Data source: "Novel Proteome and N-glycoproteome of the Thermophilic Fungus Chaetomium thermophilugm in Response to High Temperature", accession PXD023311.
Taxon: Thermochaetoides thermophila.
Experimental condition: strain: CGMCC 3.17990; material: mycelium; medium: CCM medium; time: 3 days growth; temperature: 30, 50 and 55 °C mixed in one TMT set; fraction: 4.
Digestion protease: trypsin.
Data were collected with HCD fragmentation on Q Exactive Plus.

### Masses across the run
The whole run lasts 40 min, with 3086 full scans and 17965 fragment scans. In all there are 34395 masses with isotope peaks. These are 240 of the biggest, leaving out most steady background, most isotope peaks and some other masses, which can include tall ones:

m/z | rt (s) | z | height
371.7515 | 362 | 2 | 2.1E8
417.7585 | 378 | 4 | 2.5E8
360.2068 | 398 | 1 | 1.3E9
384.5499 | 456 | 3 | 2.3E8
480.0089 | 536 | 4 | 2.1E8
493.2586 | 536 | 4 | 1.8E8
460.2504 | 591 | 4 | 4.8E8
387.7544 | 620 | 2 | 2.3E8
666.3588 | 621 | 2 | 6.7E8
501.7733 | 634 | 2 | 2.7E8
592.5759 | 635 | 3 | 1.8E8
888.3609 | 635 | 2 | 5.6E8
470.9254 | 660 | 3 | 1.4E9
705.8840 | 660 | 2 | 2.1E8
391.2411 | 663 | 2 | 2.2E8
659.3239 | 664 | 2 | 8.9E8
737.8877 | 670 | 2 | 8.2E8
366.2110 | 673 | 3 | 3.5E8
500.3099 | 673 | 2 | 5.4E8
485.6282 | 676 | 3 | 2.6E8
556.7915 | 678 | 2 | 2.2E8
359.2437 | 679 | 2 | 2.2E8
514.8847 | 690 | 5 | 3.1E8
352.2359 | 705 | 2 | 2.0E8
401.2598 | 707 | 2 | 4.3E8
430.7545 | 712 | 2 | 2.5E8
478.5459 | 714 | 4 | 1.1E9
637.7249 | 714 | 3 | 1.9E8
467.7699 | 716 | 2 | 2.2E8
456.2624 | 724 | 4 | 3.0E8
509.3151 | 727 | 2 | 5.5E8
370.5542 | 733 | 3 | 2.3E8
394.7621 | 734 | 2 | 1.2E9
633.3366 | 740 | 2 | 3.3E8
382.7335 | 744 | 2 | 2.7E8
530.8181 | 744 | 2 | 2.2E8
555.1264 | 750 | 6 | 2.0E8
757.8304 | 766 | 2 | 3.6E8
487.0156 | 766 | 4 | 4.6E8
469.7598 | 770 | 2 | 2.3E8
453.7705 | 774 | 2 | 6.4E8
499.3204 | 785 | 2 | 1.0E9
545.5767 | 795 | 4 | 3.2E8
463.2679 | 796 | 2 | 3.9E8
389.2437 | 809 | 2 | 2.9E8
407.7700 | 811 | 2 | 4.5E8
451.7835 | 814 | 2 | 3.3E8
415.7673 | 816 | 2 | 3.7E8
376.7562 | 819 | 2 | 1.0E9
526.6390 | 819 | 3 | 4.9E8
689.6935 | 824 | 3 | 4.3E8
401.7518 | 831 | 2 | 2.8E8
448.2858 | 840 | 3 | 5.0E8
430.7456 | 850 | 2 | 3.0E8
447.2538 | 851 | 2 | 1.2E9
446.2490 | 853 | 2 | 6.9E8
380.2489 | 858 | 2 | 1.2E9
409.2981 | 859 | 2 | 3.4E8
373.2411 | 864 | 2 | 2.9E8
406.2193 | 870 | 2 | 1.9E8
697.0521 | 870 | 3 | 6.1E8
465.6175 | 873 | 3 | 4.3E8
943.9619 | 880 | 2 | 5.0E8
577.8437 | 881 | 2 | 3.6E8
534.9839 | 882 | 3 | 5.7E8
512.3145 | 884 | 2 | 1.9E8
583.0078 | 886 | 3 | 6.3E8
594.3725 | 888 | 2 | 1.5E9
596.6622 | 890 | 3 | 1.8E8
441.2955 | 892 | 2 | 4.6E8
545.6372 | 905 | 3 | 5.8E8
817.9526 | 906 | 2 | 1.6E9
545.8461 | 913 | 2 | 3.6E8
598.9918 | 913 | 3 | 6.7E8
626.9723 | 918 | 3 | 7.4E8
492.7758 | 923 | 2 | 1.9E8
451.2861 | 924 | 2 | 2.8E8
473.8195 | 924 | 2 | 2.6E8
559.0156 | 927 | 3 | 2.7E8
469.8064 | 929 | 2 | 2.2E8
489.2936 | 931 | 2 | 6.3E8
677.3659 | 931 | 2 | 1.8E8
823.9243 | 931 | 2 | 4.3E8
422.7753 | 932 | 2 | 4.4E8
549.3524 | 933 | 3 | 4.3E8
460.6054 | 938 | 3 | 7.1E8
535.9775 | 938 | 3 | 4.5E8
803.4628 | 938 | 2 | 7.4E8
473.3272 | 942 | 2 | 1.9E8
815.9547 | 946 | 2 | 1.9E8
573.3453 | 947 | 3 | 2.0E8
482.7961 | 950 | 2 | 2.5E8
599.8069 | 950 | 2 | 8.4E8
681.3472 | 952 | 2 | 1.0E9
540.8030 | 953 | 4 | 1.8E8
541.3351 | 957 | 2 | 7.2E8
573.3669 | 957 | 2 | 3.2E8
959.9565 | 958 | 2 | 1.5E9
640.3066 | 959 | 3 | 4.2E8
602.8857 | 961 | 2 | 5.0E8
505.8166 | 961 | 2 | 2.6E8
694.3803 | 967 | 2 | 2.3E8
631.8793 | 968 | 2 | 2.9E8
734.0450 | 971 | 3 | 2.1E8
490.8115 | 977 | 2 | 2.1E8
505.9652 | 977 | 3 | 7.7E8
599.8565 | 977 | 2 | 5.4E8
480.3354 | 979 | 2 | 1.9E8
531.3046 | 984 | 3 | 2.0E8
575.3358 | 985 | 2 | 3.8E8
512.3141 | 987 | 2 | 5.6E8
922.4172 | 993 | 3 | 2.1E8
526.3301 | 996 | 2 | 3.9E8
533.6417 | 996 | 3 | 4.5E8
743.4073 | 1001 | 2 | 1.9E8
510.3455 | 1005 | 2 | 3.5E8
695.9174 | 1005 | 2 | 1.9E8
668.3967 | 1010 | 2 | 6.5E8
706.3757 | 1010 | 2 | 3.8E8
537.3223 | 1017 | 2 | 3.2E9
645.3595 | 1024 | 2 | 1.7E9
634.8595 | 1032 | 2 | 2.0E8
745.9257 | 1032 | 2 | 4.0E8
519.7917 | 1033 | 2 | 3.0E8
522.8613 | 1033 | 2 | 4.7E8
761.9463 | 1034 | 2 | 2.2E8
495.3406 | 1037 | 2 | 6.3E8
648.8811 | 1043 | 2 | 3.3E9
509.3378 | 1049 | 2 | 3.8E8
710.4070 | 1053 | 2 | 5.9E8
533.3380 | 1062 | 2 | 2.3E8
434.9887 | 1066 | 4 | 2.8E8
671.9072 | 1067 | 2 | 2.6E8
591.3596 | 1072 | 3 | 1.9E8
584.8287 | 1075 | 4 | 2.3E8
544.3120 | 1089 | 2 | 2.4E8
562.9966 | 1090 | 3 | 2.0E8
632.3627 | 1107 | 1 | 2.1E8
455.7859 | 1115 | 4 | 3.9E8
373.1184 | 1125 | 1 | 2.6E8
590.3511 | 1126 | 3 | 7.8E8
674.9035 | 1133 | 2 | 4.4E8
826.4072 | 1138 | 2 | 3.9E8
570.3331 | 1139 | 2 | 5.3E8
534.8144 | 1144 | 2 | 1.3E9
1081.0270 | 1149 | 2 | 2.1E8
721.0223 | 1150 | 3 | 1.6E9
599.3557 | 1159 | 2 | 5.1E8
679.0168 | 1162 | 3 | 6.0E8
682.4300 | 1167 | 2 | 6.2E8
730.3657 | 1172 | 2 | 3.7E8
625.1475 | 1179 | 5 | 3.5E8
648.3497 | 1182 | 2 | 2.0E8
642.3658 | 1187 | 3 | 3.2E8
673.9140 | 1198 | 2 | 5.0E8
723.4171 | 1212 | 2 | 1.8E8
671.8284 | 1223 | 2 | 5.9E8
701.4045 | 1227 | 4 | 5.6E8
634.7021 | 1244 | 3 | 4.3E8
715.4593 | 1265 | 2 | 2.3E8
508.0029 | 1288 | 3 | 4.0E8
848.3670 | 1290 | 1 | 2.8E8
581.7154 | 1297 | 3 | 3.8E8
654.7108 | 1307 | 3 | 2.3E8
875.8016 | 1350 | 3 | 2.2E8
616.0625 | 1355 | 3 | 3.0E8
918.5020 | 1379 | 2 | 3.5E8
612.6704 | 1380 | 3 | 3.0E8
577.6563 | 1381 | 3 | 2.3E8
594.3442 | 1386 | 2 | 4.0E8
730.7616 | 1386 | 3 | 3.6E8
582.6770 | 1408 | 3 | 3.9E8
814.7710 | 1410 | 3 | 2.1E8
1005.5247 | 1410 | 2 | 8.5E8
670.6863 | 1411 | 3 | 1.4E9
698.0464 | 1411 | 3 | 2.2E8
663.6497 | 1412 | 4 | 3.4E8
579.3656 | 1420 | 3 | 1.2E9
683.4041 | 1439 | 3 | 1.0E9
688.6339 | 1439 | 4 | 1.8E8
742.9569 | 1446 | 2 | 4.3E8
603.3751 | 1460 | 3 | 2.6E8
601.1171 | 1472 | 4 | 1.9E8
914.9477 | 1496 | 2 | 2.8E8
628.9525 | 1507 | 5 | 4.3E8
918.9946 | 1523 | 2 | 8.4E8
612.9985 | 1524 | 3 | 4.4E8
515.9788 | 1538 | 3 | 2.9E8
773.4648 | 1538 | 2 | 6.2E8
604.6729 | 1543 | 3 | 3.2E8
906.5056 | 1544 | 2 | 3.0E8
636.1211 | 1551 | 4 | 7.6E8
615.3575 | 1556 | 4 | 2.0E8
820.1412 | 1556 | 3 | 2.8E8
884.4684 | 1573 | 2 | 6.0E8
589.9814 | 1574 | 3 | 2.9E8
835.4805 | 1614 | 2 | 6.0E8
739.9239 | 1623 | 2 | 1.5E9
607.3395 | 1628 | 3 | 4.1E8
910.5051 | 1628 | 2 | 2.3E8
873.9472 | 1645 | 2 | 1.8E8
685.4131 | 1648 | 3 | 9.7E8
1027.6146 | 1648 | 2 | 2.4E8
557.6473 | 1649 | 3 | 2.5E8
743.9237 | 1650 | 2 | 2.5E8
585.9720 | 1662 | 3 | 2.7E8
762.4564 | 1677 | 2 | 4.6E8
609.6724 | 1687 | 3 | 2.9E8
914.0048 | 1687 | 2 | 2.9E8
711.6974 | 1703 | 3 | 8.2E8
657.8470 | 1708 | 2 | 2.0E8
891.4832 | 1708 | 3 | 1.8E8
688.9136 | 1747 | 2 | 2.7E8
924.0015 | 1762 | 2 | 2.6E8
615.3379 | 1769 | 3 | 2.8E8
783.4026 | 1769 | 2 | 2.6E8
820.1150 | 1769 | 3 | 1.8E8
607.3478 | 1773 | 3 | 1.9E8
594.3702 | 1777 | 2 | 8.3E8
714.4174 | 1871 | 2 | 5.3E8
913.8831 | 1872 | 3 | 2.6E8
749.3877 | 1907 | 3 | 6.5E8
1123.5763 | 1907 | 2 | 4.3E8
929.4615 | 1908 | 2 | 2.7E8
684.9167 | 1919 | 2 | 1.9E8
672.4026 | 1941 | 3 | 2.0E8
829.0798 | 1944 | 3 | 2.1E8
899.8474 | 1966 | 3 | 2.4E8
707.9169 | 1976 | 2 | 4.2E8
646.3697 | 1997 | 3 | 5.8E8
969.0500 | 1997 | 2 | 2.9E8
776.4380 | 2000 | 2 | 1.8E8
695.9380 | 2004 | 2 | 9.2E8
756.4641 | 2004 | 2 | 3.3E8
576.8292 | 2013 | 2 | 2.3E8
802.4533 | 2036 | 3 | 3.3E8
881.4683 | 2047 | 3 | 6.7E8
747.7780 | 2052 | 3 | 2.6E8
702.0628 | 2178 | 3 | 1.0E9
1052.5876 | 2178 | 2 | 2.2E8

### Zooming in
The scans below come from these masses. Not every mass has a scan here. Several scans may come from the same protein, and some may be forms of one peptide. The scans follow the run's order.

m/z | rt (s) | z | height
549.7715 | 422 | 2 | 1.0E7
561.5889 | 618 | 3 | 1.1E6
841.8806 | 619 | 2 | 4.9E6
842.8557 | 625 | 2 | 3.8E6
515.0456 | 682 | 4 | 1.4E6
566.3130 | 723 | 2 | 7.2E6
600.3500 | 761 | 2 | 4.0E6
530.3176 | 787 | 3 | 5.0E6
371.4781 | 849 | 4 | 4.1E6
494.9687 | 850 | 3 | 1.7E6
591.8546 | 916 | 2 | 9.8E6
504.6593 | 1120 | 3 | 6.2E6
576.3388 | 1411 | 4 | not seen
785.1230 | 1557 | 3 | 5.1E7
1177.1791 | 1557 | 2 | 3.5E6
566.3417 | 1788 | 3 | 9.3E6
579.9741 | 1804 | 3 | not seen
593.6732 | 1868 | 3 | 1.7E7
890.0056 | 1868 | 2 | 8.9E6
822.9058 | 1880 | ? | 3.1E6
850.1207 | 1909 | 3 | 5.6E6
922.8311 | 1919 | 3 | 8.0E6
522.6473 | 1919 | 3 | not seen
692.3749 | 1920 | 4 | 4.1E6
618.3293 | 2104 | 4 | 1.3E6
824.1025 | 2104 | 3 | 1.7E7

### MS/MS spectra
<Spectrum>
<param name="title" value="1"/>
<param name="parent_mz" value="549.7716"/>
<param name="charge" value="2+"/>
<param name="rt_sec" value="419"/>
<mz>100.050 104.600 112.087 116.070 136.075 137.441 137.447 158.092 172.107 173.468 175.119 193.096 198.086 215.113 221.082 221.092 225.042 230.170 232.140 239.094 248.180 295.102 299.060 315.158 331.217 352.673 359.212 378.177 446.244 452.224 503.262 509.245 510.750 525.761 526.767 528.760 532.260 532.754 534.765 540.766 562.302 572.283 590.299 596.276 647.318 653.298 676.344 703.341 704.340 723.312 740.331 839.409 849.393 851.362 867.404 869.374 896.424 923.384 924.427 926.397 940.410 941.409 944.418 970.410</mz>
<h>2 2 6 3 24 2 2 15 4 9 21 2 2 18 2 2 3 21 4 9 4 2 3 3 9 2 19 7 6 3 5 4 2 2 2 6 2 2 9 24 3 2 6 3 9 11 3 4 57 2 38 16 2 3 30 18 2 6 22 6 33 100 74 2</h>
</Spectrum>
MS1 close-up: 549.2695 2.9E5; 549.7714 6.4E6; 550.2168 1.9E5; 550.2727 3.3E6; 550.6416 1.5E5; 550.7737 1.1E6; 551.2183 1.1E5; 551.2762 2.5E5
What each peak is: 175.119 y1 +R, 232.140 y2 +G, 452.224 y4 +GY, 509.245 y5 +G, 596.276 y6 +S, 653.298 y7 +G, 740.331 y8 +S, 359.212 b1 +[TMT6plex]-E, 446.244 b2 +S, 503.262 b3 +G, 590.299 b4 +S, 647.318 b5 +G, 704.340 b6 +G, 867.404 b7 +Y, 924.427 b8 +G, 158.092 y1-NH3, 215.113 y2-NH3, 378.177 y3-NH3, 572.283 b4-H2O, 849.393 b7-H2O, 331.217 a1, 562.302 a4, 676.344 a6, 839.409 a7, 896.424 a8, 540.766 prec-H2O++, 193.096 internal GY-CO, 221.092 internal GY, 112.087 Imm-R-NH3, 136.075 Imm-Y, 230.170 cleaved tag
Peptide matches: {"[TMT6plex]-ESGSGGYGR": "firm"}

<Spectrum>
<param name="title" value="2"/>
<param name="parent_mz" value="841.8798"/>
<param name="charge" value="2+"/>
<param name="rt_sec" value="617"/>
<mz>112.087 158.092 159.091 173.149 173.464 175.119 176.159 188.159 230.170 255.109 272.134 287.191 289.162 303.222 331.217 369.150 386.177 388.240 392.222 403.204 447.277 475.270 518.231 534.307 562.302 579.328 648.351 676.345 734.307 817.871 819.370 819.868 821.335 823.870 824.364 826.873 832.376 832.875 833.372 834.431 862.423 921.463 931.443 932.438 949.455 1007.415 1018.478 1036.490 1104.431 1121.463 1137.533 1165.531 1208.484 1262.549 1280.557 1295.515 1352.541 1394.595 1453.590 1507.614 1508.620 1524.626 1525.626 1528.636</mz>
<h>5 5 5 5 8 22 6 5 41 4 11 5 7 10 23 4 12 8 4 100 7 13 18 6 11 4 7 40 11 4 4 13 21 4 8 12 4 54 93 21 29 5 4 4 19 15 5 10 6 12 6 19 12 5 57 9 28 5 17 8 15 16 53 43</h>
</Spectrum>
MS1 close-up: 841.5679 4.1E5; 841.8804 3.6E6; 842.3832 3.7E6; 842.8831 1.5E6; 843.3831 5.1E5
What each peak is: 175.119 y1 +R, 289.162 y2 +N, 403.204 y3 +N, 518.231 y4 +D, 734.307 y6 +SE, 821.335 y7 +S, 1007.415 y8 +W, 1121.463 y9 +N, 1208.484 y10 +S, 1295.515 y11 +S, 1352.541 y12 +G, 331.217 b1 +[TMT6plex]-T, 388.240 b2 +G, 475.270 b3 +S, 562.302 b4 +S, 676.345 b5 +N, 862.423 b6 +W, 949.455 b7 +S, 1036.490 b8 +S, 1165.531 b9 +E, 1280.557 b10 +D, 1394.595 b11 +N, 158.092 y1-NH3, 272.134 y2-NH3, 386.177 y3-NH3, 1104.431 y9-NH3, 931.443 b7-H2O, 1018.478 b8-H2O, 1262.549 b10-H2O, 303.222 a1, 447.277 a3, 534.307 a4, 648.351 a5, 834.431 a6, 921.463 a7, 1137.533 a9, 832.875 prec-H2O++, 833.372 prec-NH3++, 112.087 Imm-R-NH3, 159.091 Imm-W, 230.170 cleaved tag, 932.438 b7-H2O isotope
Peptide matches: {"[TMT6plex]-TGSSNWSSEDNNR": "firm"}

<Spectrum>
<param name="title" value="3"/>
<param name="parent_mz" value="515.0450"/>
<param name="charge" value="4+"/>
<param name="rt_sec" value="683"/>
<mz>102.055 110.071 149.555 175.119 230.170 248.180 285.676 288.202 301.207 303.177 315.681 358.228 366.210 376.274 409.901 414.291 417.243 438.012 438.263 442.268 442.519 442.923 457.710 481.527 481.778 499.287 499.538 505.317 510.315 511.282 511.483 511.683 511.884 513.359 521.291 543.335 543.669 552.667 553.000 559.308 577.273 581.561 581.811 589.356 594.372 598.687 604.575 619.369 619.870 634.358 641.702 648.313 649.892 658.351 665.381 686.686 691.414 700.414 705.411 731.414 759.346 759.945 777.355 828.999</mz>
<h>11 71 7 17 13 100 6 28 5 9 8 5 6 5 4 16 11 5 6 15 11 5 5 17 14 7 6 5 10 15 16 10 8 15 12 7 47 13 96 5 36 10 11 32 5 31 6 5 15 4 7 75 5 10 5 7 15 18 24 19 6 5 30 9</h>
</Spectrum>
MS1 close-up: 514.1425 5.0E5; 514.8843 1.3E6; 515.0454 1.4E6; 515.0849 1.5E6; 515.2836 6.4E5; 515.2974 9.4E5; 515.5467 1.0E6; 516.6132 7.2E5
What each peak is: 376.274 y1 +K[TMT6plex], 505.317 y2 +E, 634.358 y3 +E, 731.414 y4 +P, 366.210 y4++, 594.372 y6++ +K[TMT6plex]V, 700.414 y8++ +PD, 358.228 b1 +[TMT6plex]-Q, 521.291 b2 +Y, 658.351 b3 +H, 409.901 b6+++ +PDK[TMT6plex], 442.923 b7+++ +V, 691.414 y8-H2O++, 102.055 Imm-E, 110.071 Imm-H, 230.170 cleaved tag
Peptide matches: {"[TMT6plex]-QYHPDK[TMT6plex]VPEEK[TMT6plex]": "firm"}

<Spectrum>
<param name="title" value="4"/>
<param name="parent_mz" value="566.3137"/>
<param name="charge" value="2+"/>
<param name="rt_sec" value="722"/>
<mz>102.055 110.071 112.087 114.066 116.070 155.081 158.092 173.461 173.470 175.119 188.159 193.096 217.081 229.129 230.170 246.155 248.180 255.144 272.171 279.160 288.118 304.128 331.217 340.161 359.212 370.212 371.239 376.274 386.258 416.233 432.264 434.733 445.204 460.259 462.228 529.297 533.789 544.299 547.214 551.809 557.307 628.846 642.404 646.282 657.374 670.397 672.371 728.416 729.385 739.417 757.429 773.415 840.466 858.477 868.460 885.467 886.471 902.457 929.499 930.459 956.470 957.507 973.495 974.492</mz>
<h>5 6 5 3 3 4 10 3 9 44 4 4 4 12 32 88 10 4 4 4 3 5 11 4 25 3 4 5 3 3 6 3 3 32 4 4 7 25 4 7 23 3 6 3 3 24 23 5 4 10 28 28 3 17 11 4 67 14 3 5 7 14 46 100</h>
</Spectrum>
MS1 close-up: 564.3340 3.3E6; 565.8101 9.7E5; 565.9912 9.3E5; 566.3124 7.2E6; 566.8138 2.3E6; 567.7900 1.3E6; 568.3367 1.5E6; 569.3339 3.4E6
What each peak is: 175.119 y1 +R, 246.155 y2 +A, 462.228 y4 +SE, 672.371 y6 +PL, 773.415 y7 +T, 359.212 b1 +[TMT6plex]-E, 460.259 b2 +T, 557.307 b3 +P, 670.397 b4 +L, 757.429 b5 +S, 886.471 b6 +E, 957.507 b7 +A, 158.092 y1-NH3, 229.129 y2-NH3, 445.204 y4-NH3, 739.417 b5-H2O, 868.460 b6-H2O, 331.217 a1, 432.264 a2, 642.404 a4, 858.477 a6, 217.081 internal SE, 288.118 internal SEA, 102.055 Imm-E, 112.087 Imm-R-NH3, 230.170 cleaved tag
Peptide matches: {"[TMT6plex]-ETPLSEAR": "firm"}

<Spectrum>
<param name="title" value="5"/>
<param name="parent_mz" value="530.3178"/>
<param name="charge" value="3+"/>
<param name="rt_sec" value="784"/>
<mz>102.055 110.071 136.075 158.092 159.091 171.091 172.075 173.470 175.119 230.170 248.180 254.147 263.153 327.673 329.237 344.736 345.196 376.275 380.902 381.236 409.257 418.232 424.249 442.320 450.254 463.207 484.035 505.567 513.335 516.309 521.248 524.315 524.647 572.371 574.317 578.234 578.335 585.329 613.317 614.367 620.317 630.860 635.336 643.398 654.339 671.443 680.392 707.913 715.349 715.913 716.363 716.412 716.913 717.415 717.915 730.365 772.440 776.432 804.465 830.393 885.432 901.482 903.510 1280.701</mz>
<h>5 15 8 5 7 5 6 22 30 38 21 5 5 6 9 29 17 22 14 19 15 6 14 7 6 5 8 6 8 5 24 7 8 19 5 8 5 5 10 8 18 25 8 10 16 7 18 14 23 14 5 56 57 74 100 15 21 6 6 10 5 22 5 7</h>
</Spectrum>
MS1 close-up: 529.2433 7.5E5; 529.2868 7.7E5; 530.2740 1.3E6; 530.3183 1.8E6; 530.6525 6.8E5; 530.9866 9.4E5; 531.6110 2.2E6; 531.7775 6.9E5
What each peak is: 175.119 y1 +R, 344.736 y4++ +VGK[TMT6plex], 409.257 y5++ +E, 574.317 y8++ +SNE, 630.860 y9++ +L, 329.237 b1 +[TMT6plex]-V, 442.320 b2 +L, 643.398 b4 +SN, 772.440 b5 +E, 901.482 b6 +E, 707.913 b9++ +VGK[TMT6plex], 158.092 y1-NH3, 572.371 y3-NH3, 671.443 y4-NH3, 524.315 prec-H2O+++, 524.647 prec-NH3+++, 102.055 Imm-E, 230.170 cleaved tag
Peptide matches: {"[TMT6plex]-VLSNEEVGK[TMT6plex]R": "firm"}

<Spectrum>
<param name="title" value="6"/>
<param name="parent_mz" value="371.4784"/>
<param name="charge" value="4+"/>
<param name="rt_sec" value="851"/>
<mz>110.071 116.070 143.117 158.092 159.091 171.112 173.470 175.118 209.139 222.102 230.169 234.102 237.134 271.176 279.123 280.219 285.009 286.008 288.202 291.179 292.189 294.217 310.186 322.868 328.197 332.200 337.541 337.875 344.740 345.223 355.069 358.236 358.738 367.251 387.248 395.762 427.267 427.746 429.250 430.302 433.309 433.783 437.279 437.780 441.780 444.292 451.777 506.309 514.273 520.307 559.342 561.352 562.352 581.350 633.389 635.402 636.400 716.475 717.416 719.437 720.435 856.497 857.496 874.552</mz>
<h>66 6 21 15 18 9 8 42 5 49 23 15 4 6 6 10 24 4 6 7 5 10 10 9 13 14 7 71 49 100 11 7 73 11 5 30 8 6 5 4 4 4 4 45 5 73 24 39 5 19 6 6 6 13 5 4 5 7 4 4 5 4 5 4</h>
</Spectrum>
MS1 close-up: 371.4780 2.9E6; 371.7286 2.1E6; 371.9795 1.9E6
What each peak is: 175.118 y1 +R, 288.202 y2 +I, 345.223 y3 +G, 444.292 y4 +V, 581.350 y5 +H, 291.179 y5++, 294.217 b1++ +[TMT6plex]-K[TMT6plex], 716.475 b2 +E, 358.738 b2++, 451.777 b3++ +W, 520.307 b4++ +H, 158.092 y1-NH3, 271.176 y2-NH3, 328.197 y3-NH3, 427.267 y4-NH3, 874.552 a3, 143.117 internal GI-CO, 171.112 internal GI, 209.139 internal HV-CO, 237.134 internal HV, 110.071 Imm-H, 159.091 Imm-W, 230.169 cleaved tag
Peptide matches: {"[TMT6plex]-K[TMT6plex]EWHVGIR": "firm"}

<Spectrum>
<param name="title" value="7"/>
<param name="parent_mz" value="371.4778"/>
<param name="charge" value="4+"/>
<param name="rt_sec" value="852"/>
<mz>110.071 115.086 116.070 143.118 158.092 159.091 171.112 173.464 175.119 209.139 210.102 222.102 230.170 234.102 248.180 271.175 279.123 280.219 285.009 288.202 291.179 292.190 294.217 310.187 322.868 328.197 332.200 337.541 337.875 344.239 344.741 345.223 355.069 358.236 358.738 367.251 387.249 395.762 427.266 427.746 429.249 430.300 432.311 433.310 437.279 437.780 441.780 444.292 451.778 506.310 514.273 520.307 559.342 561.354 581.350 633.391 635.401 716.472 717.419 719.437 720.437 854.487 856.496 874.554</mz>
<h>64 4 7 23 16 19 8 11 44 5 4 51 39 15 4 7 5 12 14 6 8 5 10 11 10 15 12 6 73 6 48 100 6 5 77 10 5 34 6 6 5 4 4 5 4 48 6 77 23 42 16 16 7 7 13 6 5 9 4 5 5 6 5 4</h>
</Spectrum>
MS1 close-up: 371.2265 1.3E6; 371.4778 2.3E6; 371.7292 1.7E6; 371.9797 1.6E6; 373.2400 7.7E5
Same precursor as scan 6 and at about the same time. Recurring here: that scan's b3++, b4++, y1, y2, y3, y4, y5 and y5++.
What each peak is: 175.119 y1 +R, 288.202 y2 +I, 345.223 y3 +G, 444.292 y4 +V, 581.350 y5 +H, 291.179 y5++, 294.217 b1++ +[TMT6plex]-K[TMT6plex], 716.472 b2 +E, 358.738 b2++, 451.778 b3++ +W, 520.307 b4++ +H, 158.092 y1-NH3, 271.175 y2-NH3, 328.197 y3-NH3, 427.266 y4-NH3, 874.554 a3, 143.118 internal GI-CO, 171.112 internal GI, 110.071 Imm-H, 159.091 Imm-W, 230.170 cleaved tag
Peptide matches: {"[TMT6plex]-K[TMT6plex]EWHVGIR": "firm"}

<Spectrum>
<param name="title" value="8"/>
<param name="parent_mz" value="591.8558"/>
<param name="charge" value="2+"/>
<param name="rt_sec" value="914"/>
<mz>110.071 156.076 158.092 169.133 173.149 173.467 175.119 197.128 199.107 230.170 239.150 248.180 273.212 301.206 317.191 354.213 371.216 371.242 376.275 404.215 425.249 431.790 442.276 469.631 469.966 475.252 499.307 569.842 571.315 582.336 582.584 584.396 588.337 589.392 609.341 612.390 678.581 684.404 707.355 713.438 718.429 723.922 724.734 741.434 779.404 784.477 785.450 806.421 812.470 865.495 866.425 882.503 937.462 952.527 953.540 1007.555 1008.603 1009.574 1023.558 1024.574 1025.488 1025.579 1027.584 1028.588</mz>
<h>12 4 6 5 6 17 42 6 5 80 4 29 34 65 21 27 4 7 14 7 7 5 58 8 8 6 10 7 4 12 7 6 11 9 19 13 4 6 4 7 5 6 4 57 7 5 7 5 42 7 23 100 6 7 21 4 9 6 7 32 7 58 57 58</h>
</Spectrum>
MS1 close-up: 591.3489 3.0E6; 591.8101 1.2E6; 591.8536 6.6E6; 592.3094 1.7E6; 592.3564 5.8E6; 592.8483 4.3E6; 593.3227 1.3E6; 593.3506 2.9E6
What each peak is: 175.119 y1 +R, 371.242 y3 +PV, 442.276 y4 +A, 571.315 y5 +E, 684.404 y6 +I, 785.450 y7 +T, 882.503 y8 +P, 301.206 b1 +[TMT6plex]-A, 499.307 b3 +PT, 612.390 b4 +I, 741.434 b5 +E, 812.470 b6 +A, 158.092 y1-NH3, 354.213 y3-NH3, 425.249 y4-NH3, 273.212 a1, 584.396 a4, 713.438 a5, 784.477 a6, 169.133 internal PV-CO, 197.128 internal PV, 199.107 internal PT, 230.170 cleaved tag
Peptide matches: {"[TMT6plex]-APTIEAPVR": "firm"}

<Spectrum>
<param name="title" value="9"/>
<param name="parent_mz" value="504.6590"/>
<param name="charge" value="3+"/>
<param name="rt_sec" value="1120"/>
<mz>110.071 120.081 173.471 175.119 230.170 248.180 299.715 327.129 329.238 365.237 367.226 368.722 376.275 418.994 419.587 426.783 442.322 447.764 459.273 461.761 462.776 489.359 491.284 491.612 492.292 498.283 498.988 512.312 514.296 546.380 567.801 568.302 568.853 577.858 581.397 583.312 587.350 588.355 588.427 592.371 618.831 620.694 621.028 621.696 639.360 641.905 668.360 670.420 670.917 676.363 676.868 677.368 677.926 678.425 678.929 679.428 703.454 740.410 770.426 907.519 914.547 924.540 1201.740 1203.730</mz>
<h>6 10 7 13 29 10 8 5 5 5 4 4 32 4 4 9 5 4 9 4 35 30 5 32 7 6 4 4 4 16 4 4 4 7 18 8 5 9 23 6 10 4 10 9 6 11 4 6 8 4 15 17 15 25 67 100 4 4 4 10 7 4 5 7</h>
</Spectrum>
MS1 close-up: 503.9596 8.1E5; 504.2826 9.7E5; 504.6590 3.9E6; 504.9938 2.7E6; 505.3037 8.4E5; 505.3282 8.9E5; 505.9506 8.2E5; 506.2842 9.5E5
What each peak is: 376.275 y1 +K[TMT6plex], 489.359 y2 +L, 588.427 y3 +V, 703.454 y4 +D, 914.547 y6 +PN, 592.371 y8++ +LR, 329.238 b1 +[TMT6plex]-V, 442.322 b2 +L, 299.715 b3++ +R, 924.540 b6 +PND, 462.776 b6++, 512.312 b7++ +V, 568.853 b8++ +L, 581.397 b3-NH3, 907.519 b6-NH3, 498.988 prec-NH3+++, 327.129 internal PND, 230.170 cleaved tag
Peptide matches: {"[TMT6plex]-VLRPNDVLK[TMT6plex]": "firm"}

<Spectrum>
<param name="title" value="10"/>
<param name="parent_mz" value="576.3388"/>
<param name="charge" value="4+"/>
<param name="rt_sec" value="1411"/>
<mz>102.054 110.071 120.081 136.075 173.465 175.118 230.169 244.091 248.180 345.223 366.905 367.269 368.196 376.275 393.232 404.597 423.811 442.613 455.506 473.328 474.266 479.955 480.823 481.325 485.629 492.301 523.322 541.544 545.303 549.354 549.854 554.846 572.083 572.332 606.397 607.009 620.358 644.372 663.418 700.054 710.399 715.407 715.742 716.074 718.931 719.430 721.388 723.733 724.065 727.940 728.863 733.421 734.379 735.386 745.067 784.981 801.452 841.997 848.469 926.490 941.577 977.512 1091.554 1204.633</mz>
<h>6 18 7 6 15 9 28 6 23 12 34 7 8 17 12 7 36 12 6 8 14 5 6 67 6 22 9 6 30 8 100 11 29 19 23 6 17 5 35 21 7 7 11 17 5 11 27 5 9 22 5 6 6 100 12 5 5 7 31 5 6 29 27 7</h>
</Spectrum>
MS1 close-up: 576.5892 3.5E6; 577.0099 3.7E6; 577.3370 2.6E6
What each peak is: 376.275 y1 +K[TMT6plex], 367.269 y2++ +K[TMT6plex], 423.811 y3++ +L, 481.325 y4++ +D, 549.854 y5++ +H, 366.905 y5+++, 606.397 y6++ +L, 404.597 y6+++, 663.418 y7++ +N, 442.613 y7+++, 727.940 y8++ +E, 485.629 y8+++, 523.322 y9+++ +L, 841.997 y10++ +D, 393.232 b1 +[TMT6plex]-Y, 492.301 b2 +V, 620.358 b3 +Q, 735.386 b4 +D, 848.469 b5 +L, 977.512 b6 +E, 1091.554 b7 +N, 1204.633 b8 +L, 728.863 b10++ +HD, 718.931 y8-H2O++, 719.430 y8-NH3++, 572.083 prec-NH3++++, 244.091 internal QD, 102.054 Imm-E, 110.071 Imm-H, 136.075 Imm-Y, 230.169 cleaved tag, 572.332 prec-NH3++++ isotope
Peptide matches: {"[TMT6plex]-YVQDLENLHDLK[TMT6plex]K[TMT6plex]": "firm"}

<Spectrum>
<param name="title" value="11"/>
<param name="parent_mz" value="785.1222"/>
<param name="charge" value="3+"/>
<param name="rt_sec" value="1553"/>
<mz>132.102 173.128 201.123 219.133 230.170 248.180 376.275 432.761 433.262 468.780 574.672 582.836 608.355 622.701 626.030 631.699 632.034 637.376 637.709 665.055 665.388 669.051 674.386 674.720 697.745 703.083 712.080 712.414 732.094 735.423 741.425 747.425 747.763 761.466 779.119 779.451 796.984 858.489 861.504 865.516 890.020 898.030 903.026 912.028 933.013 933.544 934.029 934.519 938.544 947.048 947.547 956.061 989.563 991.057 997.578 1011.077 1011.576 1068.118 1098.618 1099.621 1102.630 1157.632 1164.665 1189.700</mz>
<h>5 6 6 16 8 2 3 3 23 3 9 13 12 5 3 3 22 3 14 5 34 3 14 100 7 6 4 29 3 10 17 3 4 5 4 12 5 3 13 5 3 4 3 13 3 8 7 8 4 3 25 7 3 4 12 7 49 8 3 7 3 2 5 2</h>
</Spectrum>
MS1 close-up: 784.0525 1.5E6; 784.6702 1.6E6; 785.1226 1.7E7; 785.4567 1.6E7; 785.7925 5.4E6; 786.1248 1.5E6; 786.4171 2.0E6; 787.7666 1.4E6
What each peak is: 132.102 y1 +I, 219.133 y2 +S, 1189.700 y9, 865.516 b3 +[TMT6plex]-YK[TMT6plex]D, 433.262 b3++, 468.780 b4++ +A, 1164.665 b6 +LD, 582.836 b6++, 761.466 b7++ +K[TMT6plex], 796.984 b8++ +A, 861.504 b9++ +E, 912.028 b10++ +T, 947.547 b11++ +A, 1011.576 b12++ +Q, 1068.118 b13++ +L, 201.123 y2-H2O, 903.026 b10-H2O++, 938.544 b11-H2O++, 1102.630 b14-H2O++, 779.119 prec-H2O+++, 779.451 prec-NH3+++, 230.170 cleaved tag
Peptide matches: {"[TMT6plex]-YK[TMT6plex]DALDK[TMT6plex]AETAQLSI": "firm"}

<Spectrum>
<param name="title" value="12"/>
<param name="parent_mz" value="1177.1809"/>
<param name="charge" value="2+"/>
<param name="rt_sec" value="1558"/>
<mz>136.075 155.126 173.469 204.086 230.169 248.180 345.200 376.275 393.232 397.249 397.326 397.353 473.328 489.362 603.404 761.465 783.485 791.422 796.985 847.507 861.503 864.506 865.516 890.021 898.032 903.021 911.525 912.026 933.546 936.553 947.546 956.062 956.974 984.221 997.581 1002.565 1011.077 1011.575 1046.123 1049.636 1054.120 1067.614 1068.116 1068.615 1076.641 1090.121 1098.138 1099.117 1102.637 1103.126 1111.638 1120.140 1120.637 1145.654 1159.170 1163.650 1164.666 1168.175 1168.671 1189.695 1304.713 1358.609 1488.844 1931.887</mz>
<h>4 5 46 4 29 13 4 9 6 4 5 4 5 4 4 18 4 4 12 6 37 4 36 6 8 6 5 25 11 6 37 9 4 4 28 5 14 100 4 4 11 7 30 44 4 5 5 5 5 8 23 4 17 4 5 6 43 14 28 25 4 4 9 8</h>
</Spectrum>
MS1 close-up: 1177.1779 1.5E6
Same neutral mass as scan 11, at another charge and at about the same time. Recurring here: scan 11's b7++, b8++, b9++, b10++, b11++, b12++, b13++ and y9.
What each peak is: 1189.695 y9, 1304.713 y10 +D, 1488.844 y12 +AL, 393.232 b1 +[TMT6plex]-Y, 865.516 b3 +K[TMT6plex]D, 936.553 b4 +A, 1049.636 b5 +L, 1164.666 b6 +D, 761.465 b7++ +K[TMT6plex], 796.985 b8++ +A, 861.503 b9++ +E, 912.026 b10++ +T, 947.546 b11++ +A, 1011.575 b12++ +Q, 1068.116 b13++ +L, 1111.638 b14++ +S, 847.507 b3-H2O, 903.021 b10-H2O++, 1002.565 b12-H2O++, 1102.637 b14-H2O++, 1103.126 b14-NH3++, 1168.175 prec-H2O++, 1168.671 prec-NH3++, 136.075 Imm-Y, 230.169 cleaved tag, 1068.615 b13++ isotope
Peptide matches: {"[TMT6plex]-YK[TMT6plex]DALDK[TMT6plex]AETAQLSI": "firm"}

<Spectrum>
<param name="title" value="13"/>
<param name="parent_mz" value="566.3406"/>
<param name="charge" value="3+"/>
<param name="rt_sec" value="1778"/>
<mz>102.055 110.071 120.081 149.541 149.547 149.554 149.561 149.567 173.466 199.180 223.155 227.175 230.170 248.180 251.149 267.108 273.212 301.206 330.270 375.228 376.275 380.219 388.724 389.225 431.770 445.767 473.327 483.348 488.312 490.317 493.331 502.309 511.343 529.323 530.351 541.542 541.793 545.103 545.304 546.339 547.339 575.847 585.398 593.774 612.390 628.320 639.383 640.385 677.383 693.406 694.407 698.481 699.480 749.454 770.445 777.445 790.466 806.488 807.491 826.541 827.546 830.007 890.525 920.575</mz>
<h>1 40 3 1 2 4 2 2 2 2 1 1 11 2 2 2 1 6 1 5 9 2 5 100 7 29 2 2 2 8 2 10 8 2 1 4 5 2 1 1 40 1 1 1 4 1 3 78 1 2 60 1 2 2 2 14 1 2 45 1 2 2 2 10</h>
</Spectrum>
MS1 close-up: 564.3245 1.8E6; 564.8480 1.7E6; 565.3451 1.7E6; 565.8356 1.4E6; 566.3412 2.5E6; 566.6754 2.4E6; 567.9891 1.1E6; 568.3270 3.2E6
What each peak is: 376.275 y1 +K[TMT6plex], 490.317 y2 +N, 547.339 y3 +G, 694.407 y4 +F, 807.491 y5 +L, 920.575 y6 +L, 529.323 y7++ +H, 301.206 b1 +[TMT6plex]-A, 511.343 b3 +PL, 640.385 b4 +E, 777.445 b5 +H, 389.225 b5++, 890.525 b6 +L, 445.767 b6++, 502.309 b7++ +L, 575.847 b8++ +F, 677.383 y4-NH3, 790.466 y5-NH3, 493.331 b3-H2O, 380.219 b5-H2O++, 273.212 a1, 483.348 a3, 612.390 a4, 749.454 a5, 199.180 internal LL-CO, 223.155 internal HL-CO, 227.175 internal LL, 251.149 internal HL, 267.108 internal EH, 102.055 Imm-E, 110.071 Imm-H, 120.081 Imm-F, 230.170 cleaved tag
Peptide matches: {"[TMT6plex]-APLEHLLFGNK[TMT6plex]": "firm"}

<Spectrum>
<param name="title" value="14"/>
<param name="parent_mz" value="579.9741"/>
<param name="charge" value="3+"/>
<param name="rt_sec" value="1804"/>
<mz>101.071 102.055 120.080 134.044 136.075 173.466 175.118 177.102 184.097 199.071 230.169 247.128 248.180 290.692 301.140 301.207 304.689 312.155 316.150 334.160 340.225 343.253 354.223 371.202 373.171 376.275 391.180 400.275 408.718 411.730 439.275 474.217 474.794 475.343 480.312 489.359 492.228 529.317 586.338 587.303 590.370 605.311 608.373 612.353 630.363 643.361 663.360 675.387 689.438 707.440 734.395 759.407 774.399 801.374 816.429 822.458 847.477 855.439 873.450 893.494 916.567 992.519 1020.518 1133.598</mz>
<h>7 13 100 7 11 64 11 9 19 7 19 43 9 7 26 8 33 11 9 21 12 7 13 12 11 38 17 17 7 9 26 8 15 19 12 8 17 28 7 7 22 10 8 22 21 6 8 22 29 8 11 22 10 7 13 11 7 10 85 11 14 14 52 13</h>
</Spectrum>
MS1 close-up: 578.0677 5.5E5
What each peak is: none
Peptide matches: none found

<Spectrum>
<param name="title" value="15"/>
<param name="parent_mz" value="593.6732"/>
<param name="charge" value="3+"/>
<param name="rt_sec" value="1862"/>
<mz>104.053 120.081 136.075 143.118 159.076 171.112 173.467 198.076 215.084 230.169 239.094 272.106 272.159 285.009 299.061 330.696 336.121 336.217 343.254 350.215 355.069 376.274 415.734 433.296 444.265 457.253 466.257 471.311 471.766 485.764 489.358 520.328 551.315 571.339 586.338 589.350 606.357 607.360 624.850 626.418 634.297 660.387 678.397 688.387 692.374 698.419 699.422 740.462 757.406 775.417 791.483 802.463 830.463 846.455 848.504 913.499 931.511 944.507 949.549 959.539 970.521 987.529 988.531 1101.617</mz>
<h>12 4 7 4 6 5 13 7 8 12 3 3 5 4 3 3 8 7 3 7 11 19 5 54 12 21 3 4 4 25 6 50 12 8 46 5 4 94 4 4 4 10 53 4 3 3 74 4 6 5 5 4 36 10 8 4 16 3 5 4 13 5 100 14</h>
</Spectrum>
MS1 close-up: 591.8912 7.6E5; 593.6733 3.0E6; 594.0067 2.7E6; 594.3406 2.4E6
What each peak is: 376.274 y1 +K[TMT6plex], 433.296 y2 +G, 520.328 y3 +S, 607.360 y4 +S, 678.397 y5 +A, 791.483 y6 +L, 848.504 y7 +G, 949.549 y8 +T, 343.254 b1 +[TMT6plex]-L, 471.311 b2 +Q, 586.338 b3 +D, 699.422 b4 +I, 830.463 b5 +M, 931.511 b6 +T, 988.531 b7 +G, 1101.617 b8 +L, 589.350 y4-H2O, 660.387 y5-H2O, 330.696 y5-H2O++, 913.499 b6-H2O, 970.521 b7-H2O, 802.463 a5, 143.118 internal GL-CO, 159.076 internal TG, 171.112 internal GL, 272.159 internal TGL, 104.053 Imm-M, 230.169 cleaved tag
Peptide matches: {"[TMT6plex]-LQDIMTGLASSGK[TMT6plex]": "firm"}

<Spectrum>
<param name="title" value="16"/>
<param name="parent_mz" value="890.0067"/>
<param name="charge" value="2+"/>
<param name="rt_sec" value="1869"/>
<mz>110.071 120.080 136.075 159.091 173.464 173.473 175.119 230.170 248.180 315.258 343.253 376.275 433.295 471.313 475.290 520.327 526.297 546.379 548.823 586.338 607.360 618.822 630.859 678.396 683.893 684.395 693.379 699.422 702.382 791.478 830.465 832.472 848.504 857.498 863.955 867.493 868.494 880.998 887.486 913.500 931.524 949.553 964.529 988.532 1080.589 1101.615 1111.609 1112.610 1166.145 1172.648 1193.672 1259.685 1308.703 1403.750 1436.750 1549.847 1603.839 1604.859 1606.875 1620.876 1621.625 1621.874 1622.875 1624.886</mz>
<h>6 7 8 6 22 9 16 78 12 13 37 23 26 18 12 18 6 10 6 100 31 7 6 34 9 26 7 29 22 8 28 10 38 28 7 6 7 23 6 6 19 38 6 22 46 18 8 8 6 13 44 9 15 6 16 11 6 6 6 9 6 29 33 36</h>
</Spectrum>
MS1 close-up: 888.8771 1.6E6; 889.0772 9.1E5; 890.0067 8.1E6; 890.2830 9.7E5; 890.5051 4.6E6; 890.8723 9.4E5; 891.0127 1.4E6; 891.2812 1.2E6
The same neutral mass as scan 15, at another charge and at about the same time. Shared peaks include that scan's y1, y2, y3, y4, y5, y6, y7 and y8.
What each peak is: 376.275 y1 +K[TMT6plex], 433.295 y2 +G, 520.327 y3 +S, 607.360 y4 +S, 678.396 y5 +A, 791.478 y6 +L, 848.504 y7 +G, 949.553 y8 +T, 1080.589 y9 +M, 1193.672 y10 +I, 1308.703 y11 +D, 1436.750 y12 +Q, 343.253 b1 +[TMT6plex]-L, 471.313 b2 +Q, 586.338 b3 +D, 699.422 b4 +I, 830.465 b5 +M, 988.532 b7 +TG, 1101.615 b8 +L, 1172.648 b9 +A, 1259.685 b10 +S, 913.500 b6-H2O, 315.258 a1, 880.998 prec-H2O++, 230.170 cleaved tag
Peptide matches: {"[TMT6plex]-LQDIMTGLASSGK[TMT6plex]": "firm"}

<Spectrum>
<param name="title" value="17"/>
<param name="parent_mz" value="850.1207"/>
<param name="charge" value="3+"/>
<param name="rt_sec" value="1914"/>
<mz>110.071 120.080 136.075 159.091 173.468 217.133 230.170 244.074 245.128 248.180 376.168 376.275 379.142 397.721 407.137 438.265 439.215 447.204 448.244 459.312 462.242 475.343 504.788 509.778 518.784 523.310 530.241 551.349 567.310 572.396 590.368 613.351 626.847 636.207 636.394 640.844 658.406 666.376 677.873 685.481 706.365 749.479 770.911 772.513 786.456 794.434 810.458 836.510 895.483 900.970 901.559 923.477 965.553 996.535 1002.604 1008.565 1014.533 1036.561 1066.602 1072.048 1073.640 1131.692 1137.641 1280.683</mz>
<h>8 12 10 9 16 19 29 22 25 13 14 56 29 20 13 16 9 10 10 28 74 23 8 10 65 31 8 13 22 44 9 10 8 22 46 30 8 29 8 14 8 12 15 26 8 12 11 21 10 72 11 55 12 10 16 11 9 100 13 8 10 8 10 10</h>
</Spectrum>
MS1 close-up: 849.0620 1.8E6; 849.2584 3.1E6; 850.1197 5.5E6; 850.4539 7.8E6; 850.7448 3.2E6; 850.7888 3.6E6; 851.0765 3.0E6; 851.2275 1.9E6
What each peak is: 376.275 y1 +K[TMT6plex], 523.310 y2 +M[Oxidation], 636.394 y3 +L, 749.479 y4 +I, 836.510 y5 +S, 965.553 y6 +E, 1066.602 y7 +T, 1137.641 y8 +A, 438.265 b2 +[TMT6plex]-AH, 551.349 b3 +I, 666.376 b4 +D, 794.434 b5 +Q, 397.721 b5++, 923.477 b6 +E, 462.242 b6++, 1036.561 b7 +L, 518.784 b7++, 567.310 b8++ +P, 1280.683 b9 +F, 640.844 b9++, 706.365 b10++ +M, 459.312 y2-CH4SO, 572.396 y3-CH4SO, 685.481 y4-CH4SO, 772.513 y5-CH4SO, 901.559 y6-CH4SO, 1002.604 y7-CH4SO, 1073.640 y8-CH4SO, 509.778 b7-H2O++, 895.483 a6, 1008.565 a7, 217.133 internal PF-CO, 245.128 internal PF, 376.168 internal PFM, 447.204 internal PFMA, 110.071 Imm-H, 120.080 Imm-F, 230.170 cleaved tag
Peptide matches: {"[TMT6plex]-AHIDQELPFMATESILM[Oxidation]K[TMT6plex]": "firm"}

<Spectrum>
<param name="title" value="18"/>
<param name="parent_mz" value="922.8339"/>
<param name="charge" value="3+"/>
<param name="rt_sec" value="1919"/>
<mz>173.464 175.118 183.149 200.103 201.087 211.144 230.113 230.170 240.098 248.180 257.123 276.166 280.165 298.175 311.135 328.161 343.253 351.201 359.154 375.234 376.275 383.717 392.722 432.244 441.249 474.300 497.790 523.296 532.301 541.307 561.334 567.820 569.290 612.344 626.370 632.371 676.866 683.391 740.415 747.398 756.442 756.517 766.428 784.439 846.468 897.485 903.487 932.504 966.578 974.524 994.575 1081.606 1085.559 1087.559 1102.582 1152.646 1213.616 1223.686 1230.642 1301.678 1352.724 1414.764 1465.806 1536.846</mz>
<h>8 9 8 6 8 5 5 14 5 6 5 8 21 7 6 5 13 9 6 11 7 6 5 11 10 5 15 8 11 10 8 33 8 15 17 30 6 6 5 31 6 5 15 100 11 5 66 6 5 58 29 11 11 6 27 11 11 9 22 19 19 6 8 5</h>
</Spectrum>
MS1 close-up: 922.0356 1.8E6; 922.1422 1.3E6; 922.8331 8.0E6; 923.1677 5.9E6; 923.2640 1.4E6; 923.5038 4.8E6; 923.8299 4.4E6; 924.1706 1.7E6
What each peak is: 175.118 y1 +R, 276.166 y2 +T, 375.234 y3 +V, 474.300 y4 +V, 561.334 y5 +S, 632.371 y6 +A, 747.398 y7 +D, 846.468 y8 +V, 903.487 y9 +G, 974.524 y10 +A, 1102.582 y11 +Q, 1230.642 y12 +Q, 1301.678 y13 +A, 1414.764 y14 +L, 343.253 b1 +[TMT6plex]-L, 626.370 b4 +PAD, 683.391 b5 +G, 784.439 b6 +T, 994.575 b8 +PI, 1081.606 b9 +S, 1152.646 b10 +A, 1223.686 b11 +A, 1352.724 b12 +E, 1465.806 b13 +L, 1536.846 b14 +A, 1085.559 y11-NH3, 1213.616 y12-NH3, 766.428 b6-H2O, 756.442 a6, 966.578 a8, 183.149 internal PI-CO, 200.103 internal AQ, 201.087 internal AE, 211.144 internal PI, 230.113 internal SAA, 257.123 internal QQ, 280.165 internal PIS-H2O, 298.175 internal PIS, 328.161 internal AQQ, 359.154 internal SAAE, 569.290 internal PISAAE, 230.170 cleaved tag
Peptide matches: {"[TMT6plex]-LPADGTPISAAELAQQAGVDASVVTR": "firm"}

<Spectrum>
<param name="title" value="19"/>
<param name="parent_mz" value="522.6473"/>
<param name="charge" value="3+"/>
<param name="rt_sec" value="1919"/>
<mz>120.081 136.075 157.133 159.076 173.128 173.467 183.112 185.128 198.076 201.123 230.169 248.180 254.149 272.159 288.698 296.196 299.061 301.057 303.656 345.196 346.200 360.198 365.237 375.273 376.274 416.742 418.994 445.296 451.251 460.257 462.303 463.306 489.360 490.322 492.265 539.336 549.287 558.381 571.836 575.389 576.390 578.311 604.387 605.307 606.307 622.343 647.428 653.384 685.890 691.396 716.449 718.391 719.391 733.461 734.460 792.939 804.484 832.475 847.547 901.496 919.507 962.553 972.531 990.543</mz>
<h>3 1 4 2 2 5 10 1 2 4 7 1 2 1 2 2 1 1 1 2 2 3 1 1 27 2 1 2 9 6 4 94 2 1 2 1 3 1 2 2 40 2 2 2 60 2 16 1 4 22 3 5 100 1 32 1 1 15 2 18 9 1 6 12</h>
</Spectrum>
What each peak is: 376.274 y1 +K[TMT6plex], 463.306 y2 +S, 576.390 y3 +I, 288.698 y3++, 647.428 y4 +A, 734.460 y5 +S, 847.547 y6 +I, 345.196 b1 +[TMT6plex]-D, 492.265 b2 +F, 549.287 b3 +G, 606.307 b4 +G, 719.391 b5 +I, 832.475 b6 +I, 919.507 b7 +S, 990.543 b8 +A, 445.296 y2-H2O, 558.381 y3-H2O, 716.449 y5-H2O, 901.496 b7-H2O, 972.531 b8-H2O, 578.311 a4, 691.396 a5, 804.484 a6, 962.553 a8, 157.133 internal AI-CO, 159.076 internal SA, 173.128 internal IS-CO, 183.112 internal IS-H2O, 185.128 internal AI, 201.123 internal IS, 254.149 internal ISA-H2O, 272.159 internal ISA, 120.081 Imm-F, 230.169 cleaved tag
Peptide matches: {"[TMT6plex]-DFGGIISAISK[TMT6plex]": "firm"}

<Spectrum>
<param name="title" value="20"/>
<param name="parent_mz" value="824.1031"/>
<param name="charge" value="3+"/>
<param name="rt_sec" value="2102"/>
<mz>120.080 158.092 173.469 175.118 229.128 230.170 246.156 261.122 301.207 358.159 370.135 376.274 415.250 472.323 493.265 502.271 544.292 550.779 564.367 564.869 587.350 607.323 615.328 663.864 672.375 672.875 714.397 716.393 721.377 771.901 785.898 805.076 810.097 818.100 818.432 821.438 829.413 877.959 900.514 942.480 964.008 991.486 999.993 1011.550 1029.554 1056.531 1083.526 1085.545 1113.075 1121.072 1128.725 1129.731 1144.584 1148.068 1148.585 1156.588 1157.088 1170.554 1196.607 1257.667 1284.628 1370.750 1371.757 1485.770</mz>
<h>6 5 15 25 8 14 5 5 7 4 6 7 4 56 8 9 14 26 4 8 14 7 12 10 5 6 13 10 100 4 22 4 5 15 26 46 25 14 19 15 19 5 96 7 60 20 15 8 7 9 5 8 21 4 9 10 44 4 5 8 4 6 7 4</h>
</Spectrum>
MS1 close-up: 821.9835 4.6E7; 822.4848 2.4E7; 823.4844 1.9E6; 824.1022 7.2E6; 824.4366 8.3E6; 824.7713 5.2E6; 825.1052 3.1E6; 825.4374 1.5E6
What each peak is: 175.118 y1 +R, 246.156 y2 +A, 472.323 y4 +LI, 587.350 y5 +D, 716.393 y6 +E, 900.514 y8 +AL, 1029.554 y9 +E, 1144.584 y10 +D, 1257.667 y11 +L, 1370.750 y12 +L, 1485.770 y13 +D, 821.438 y14++ +R, 964.008 y17++ +AVD, 1085.545 y19++ +NE, 301.207 b1 +[TMT6plex]-A, 415.250 b2 +N, 544.292 b3 +E, 615.328 b4 +A, 714.397 b5 +V, 493.265 b7++ +DR, 550.779 b8++ +D, 607.323 b9++ +L, 663.864 b10++ +L, 721.377 b11++ +D, 785.898 b12++ +E, 877.959 b14++ +AL, 942.480 b15++ +E, 999.993 b16++ +D, 1056.531 b17++ +L, 1113.075 b18++ +I, 1148.585 b19++ +A, 158.092 y1-NH3, 229.128 y2-NH3, 1011.550 y9-H2O, 1083.526 b8-NH3, 1196.607 b9-NH3, 991.486 b16-NH3++, 818.100 prec-H2O+++, 818.432 prec-NH3+++, 358.159 internal LDE, 230.170 cleaved tag, 1371.757 y12 isotope
Peptide matches: {"[TMT6plex]-ANEAVDRDLLDEALEDLIAR": "firm"}

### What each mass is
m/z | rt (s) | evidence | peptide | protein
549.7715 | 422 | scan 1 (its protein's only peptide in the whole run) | [TMT6plex]-ESGSGGYGR | Uncharacterized protein (G0S727) (rests on one peptide)
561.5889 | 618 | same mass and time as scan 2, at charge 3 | [TMT6plex]-TGSSNWSSEDNNR | Uncharacterized protein (G0S360)
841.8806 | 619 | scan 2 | [TMT6plex]-TGSSNWSSEDNNR | Uncharacterized protein (G0S360)
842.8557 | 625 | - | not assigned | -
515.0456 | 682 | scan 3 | [TMT6plex]-QYHPDK[TMT6plex]VPEEK[TMT6plex] | Uncharacterized protein (G0S6V3)
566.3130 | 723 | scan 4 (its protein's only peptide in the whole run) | [TMT6plex]-ETPLSEAR | DUF218 domain-containing protein (G0SGM7) (rests on one peptide)
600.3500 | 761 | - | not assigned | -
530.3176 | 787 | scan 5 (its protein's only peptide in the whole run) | [TMT6plex]-VLSNEEVGK[TMT6plex]R | propanoyl-CoA C-acyltransferase (G0RZ23) (rests on one peptide)
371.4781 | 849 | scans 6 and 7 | [TMT6plex]-K[TMT6plex]EWHVGIR | Glycylpeptide N-tetradecanoyltransferase (G0S2Q3)
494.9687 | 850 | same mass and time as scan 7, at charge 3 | [TMT6plex]-K[TMT6plex]EWHVGIR | Glycylpeptide N-tetradecanoyltransferase (G0S2Q3)
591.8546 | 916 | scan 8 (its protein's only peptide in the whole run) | [TMT6plex]-APTIEAPVR | Transmembrane 9 superfamily member (G0S7Z3) (rests on one peptide)
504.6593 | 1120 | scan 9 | [TMT6plex]-VLRPNDVLK[TMT6plex] | Uncharacterized protein (G0S6V3)
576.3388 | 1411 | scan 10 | [TMT6plex]-YVQDLENLHDLK[TMT6plex]K[TMT6plex] | Uncharacterized protein (G0S360)
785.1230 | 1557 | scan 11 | [TMT6plex]-YK[TMT6plex]DALDK[TMT6plex]AETAQLSI | Adenylosuccinate lyase (G0S543)
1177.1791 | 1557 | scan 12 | [TMT6plex]-YK[TMT6plex]DALDK[TMT6plex]AETAQLSI | Adenylosuccinate lyase (G0S543)
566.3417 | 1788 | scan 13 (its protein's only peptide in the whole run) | [TMT6plex]-APLEHLLFGNK[TMT6plex] | Serine-threonine rich protein (G0S7W5) (rests on one peptide)
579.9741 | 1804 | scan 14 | not assigned | -
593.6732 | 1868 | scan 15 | [TMT6plex]-LQDIMTGLASSGK[TMT6plex] | Glycylpeptide N-tetradecanoyltransferase (G0S2Q3)
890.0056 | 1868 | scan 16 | [TMT6plex]-LQDIMTGLASSGK[TMT6plex] | Glycylpeptide N-tetradecanoyltransferase (G0S2Q3)
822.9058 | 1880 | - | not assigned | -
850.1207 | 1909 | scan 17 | [TMT6plex]-AHIDQELPFMATESILM[Oxidation]K[TMT6plex] | Adenylosuccinate lyase (G0S543)
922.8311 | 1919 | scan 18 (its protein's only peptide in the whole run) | [TMT6plex]-LPADGTPISAAELAQQAGVDASVVTR | O-methyltransferase-like protein (G0S8Q5) (rests on one peptide)
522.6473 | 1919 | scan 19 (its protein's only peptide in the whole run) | [TMT6plex]-DFGGIISAISK[TMT6plex] | Conserved oligomeric Golgi complex subunit 4 (G0SCB4) (rests on one peptide)
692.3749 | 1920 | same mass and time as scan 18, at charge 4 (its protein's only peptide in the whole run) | [TMT6plex]-LPADGTPISAAELAQQAGVDASVVTR | O-methyltransferase-like protein (G0S8Q5) (rests on one peptide)
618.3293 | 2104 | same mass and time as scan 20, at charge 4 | [TMT6plex]-ANEAVDRDLLDEALEDLIAR | Uncharacterized protein (G0S360)
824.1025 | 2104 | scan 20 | [TMT6plex]-ANEAVDRDLLDEALEDLIAR | Uncharacterized protein (G0S360)

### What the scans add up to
- Scans 2, 10 and 20: 3 peptides of Uncharacterized protein (CTHT_0019780, G0S360, Chaetomium thermophilum). These scans cover residues 226-238, 383-402 and 695-707 of its 1003 residues.
- Scans 3 and 9: 2 peptides of Uncharacterized protein (CTHT_0026990, G0S6V3, Chaetomium thermophilum). These scans cover residues 34-44 and 313-321 of its 422 residues.
- Scans 6, 7, 15 and 16: 2 peptides of Glycylpeptide N-tetradecanoyltransferase (CTHT_0018070, G0S2Q3, Chaetomium thermophilum). These scans cover residues 146-158 and 262-269 of its 578 residues.
- Scans 11, 12 and 17: 2 peptides of Adenylosuccinate lyase (CTHT_0024020, G0S543, Chaetomium thermophilum). These scans cover residues 367-384 and 468-482 of its 482 residues.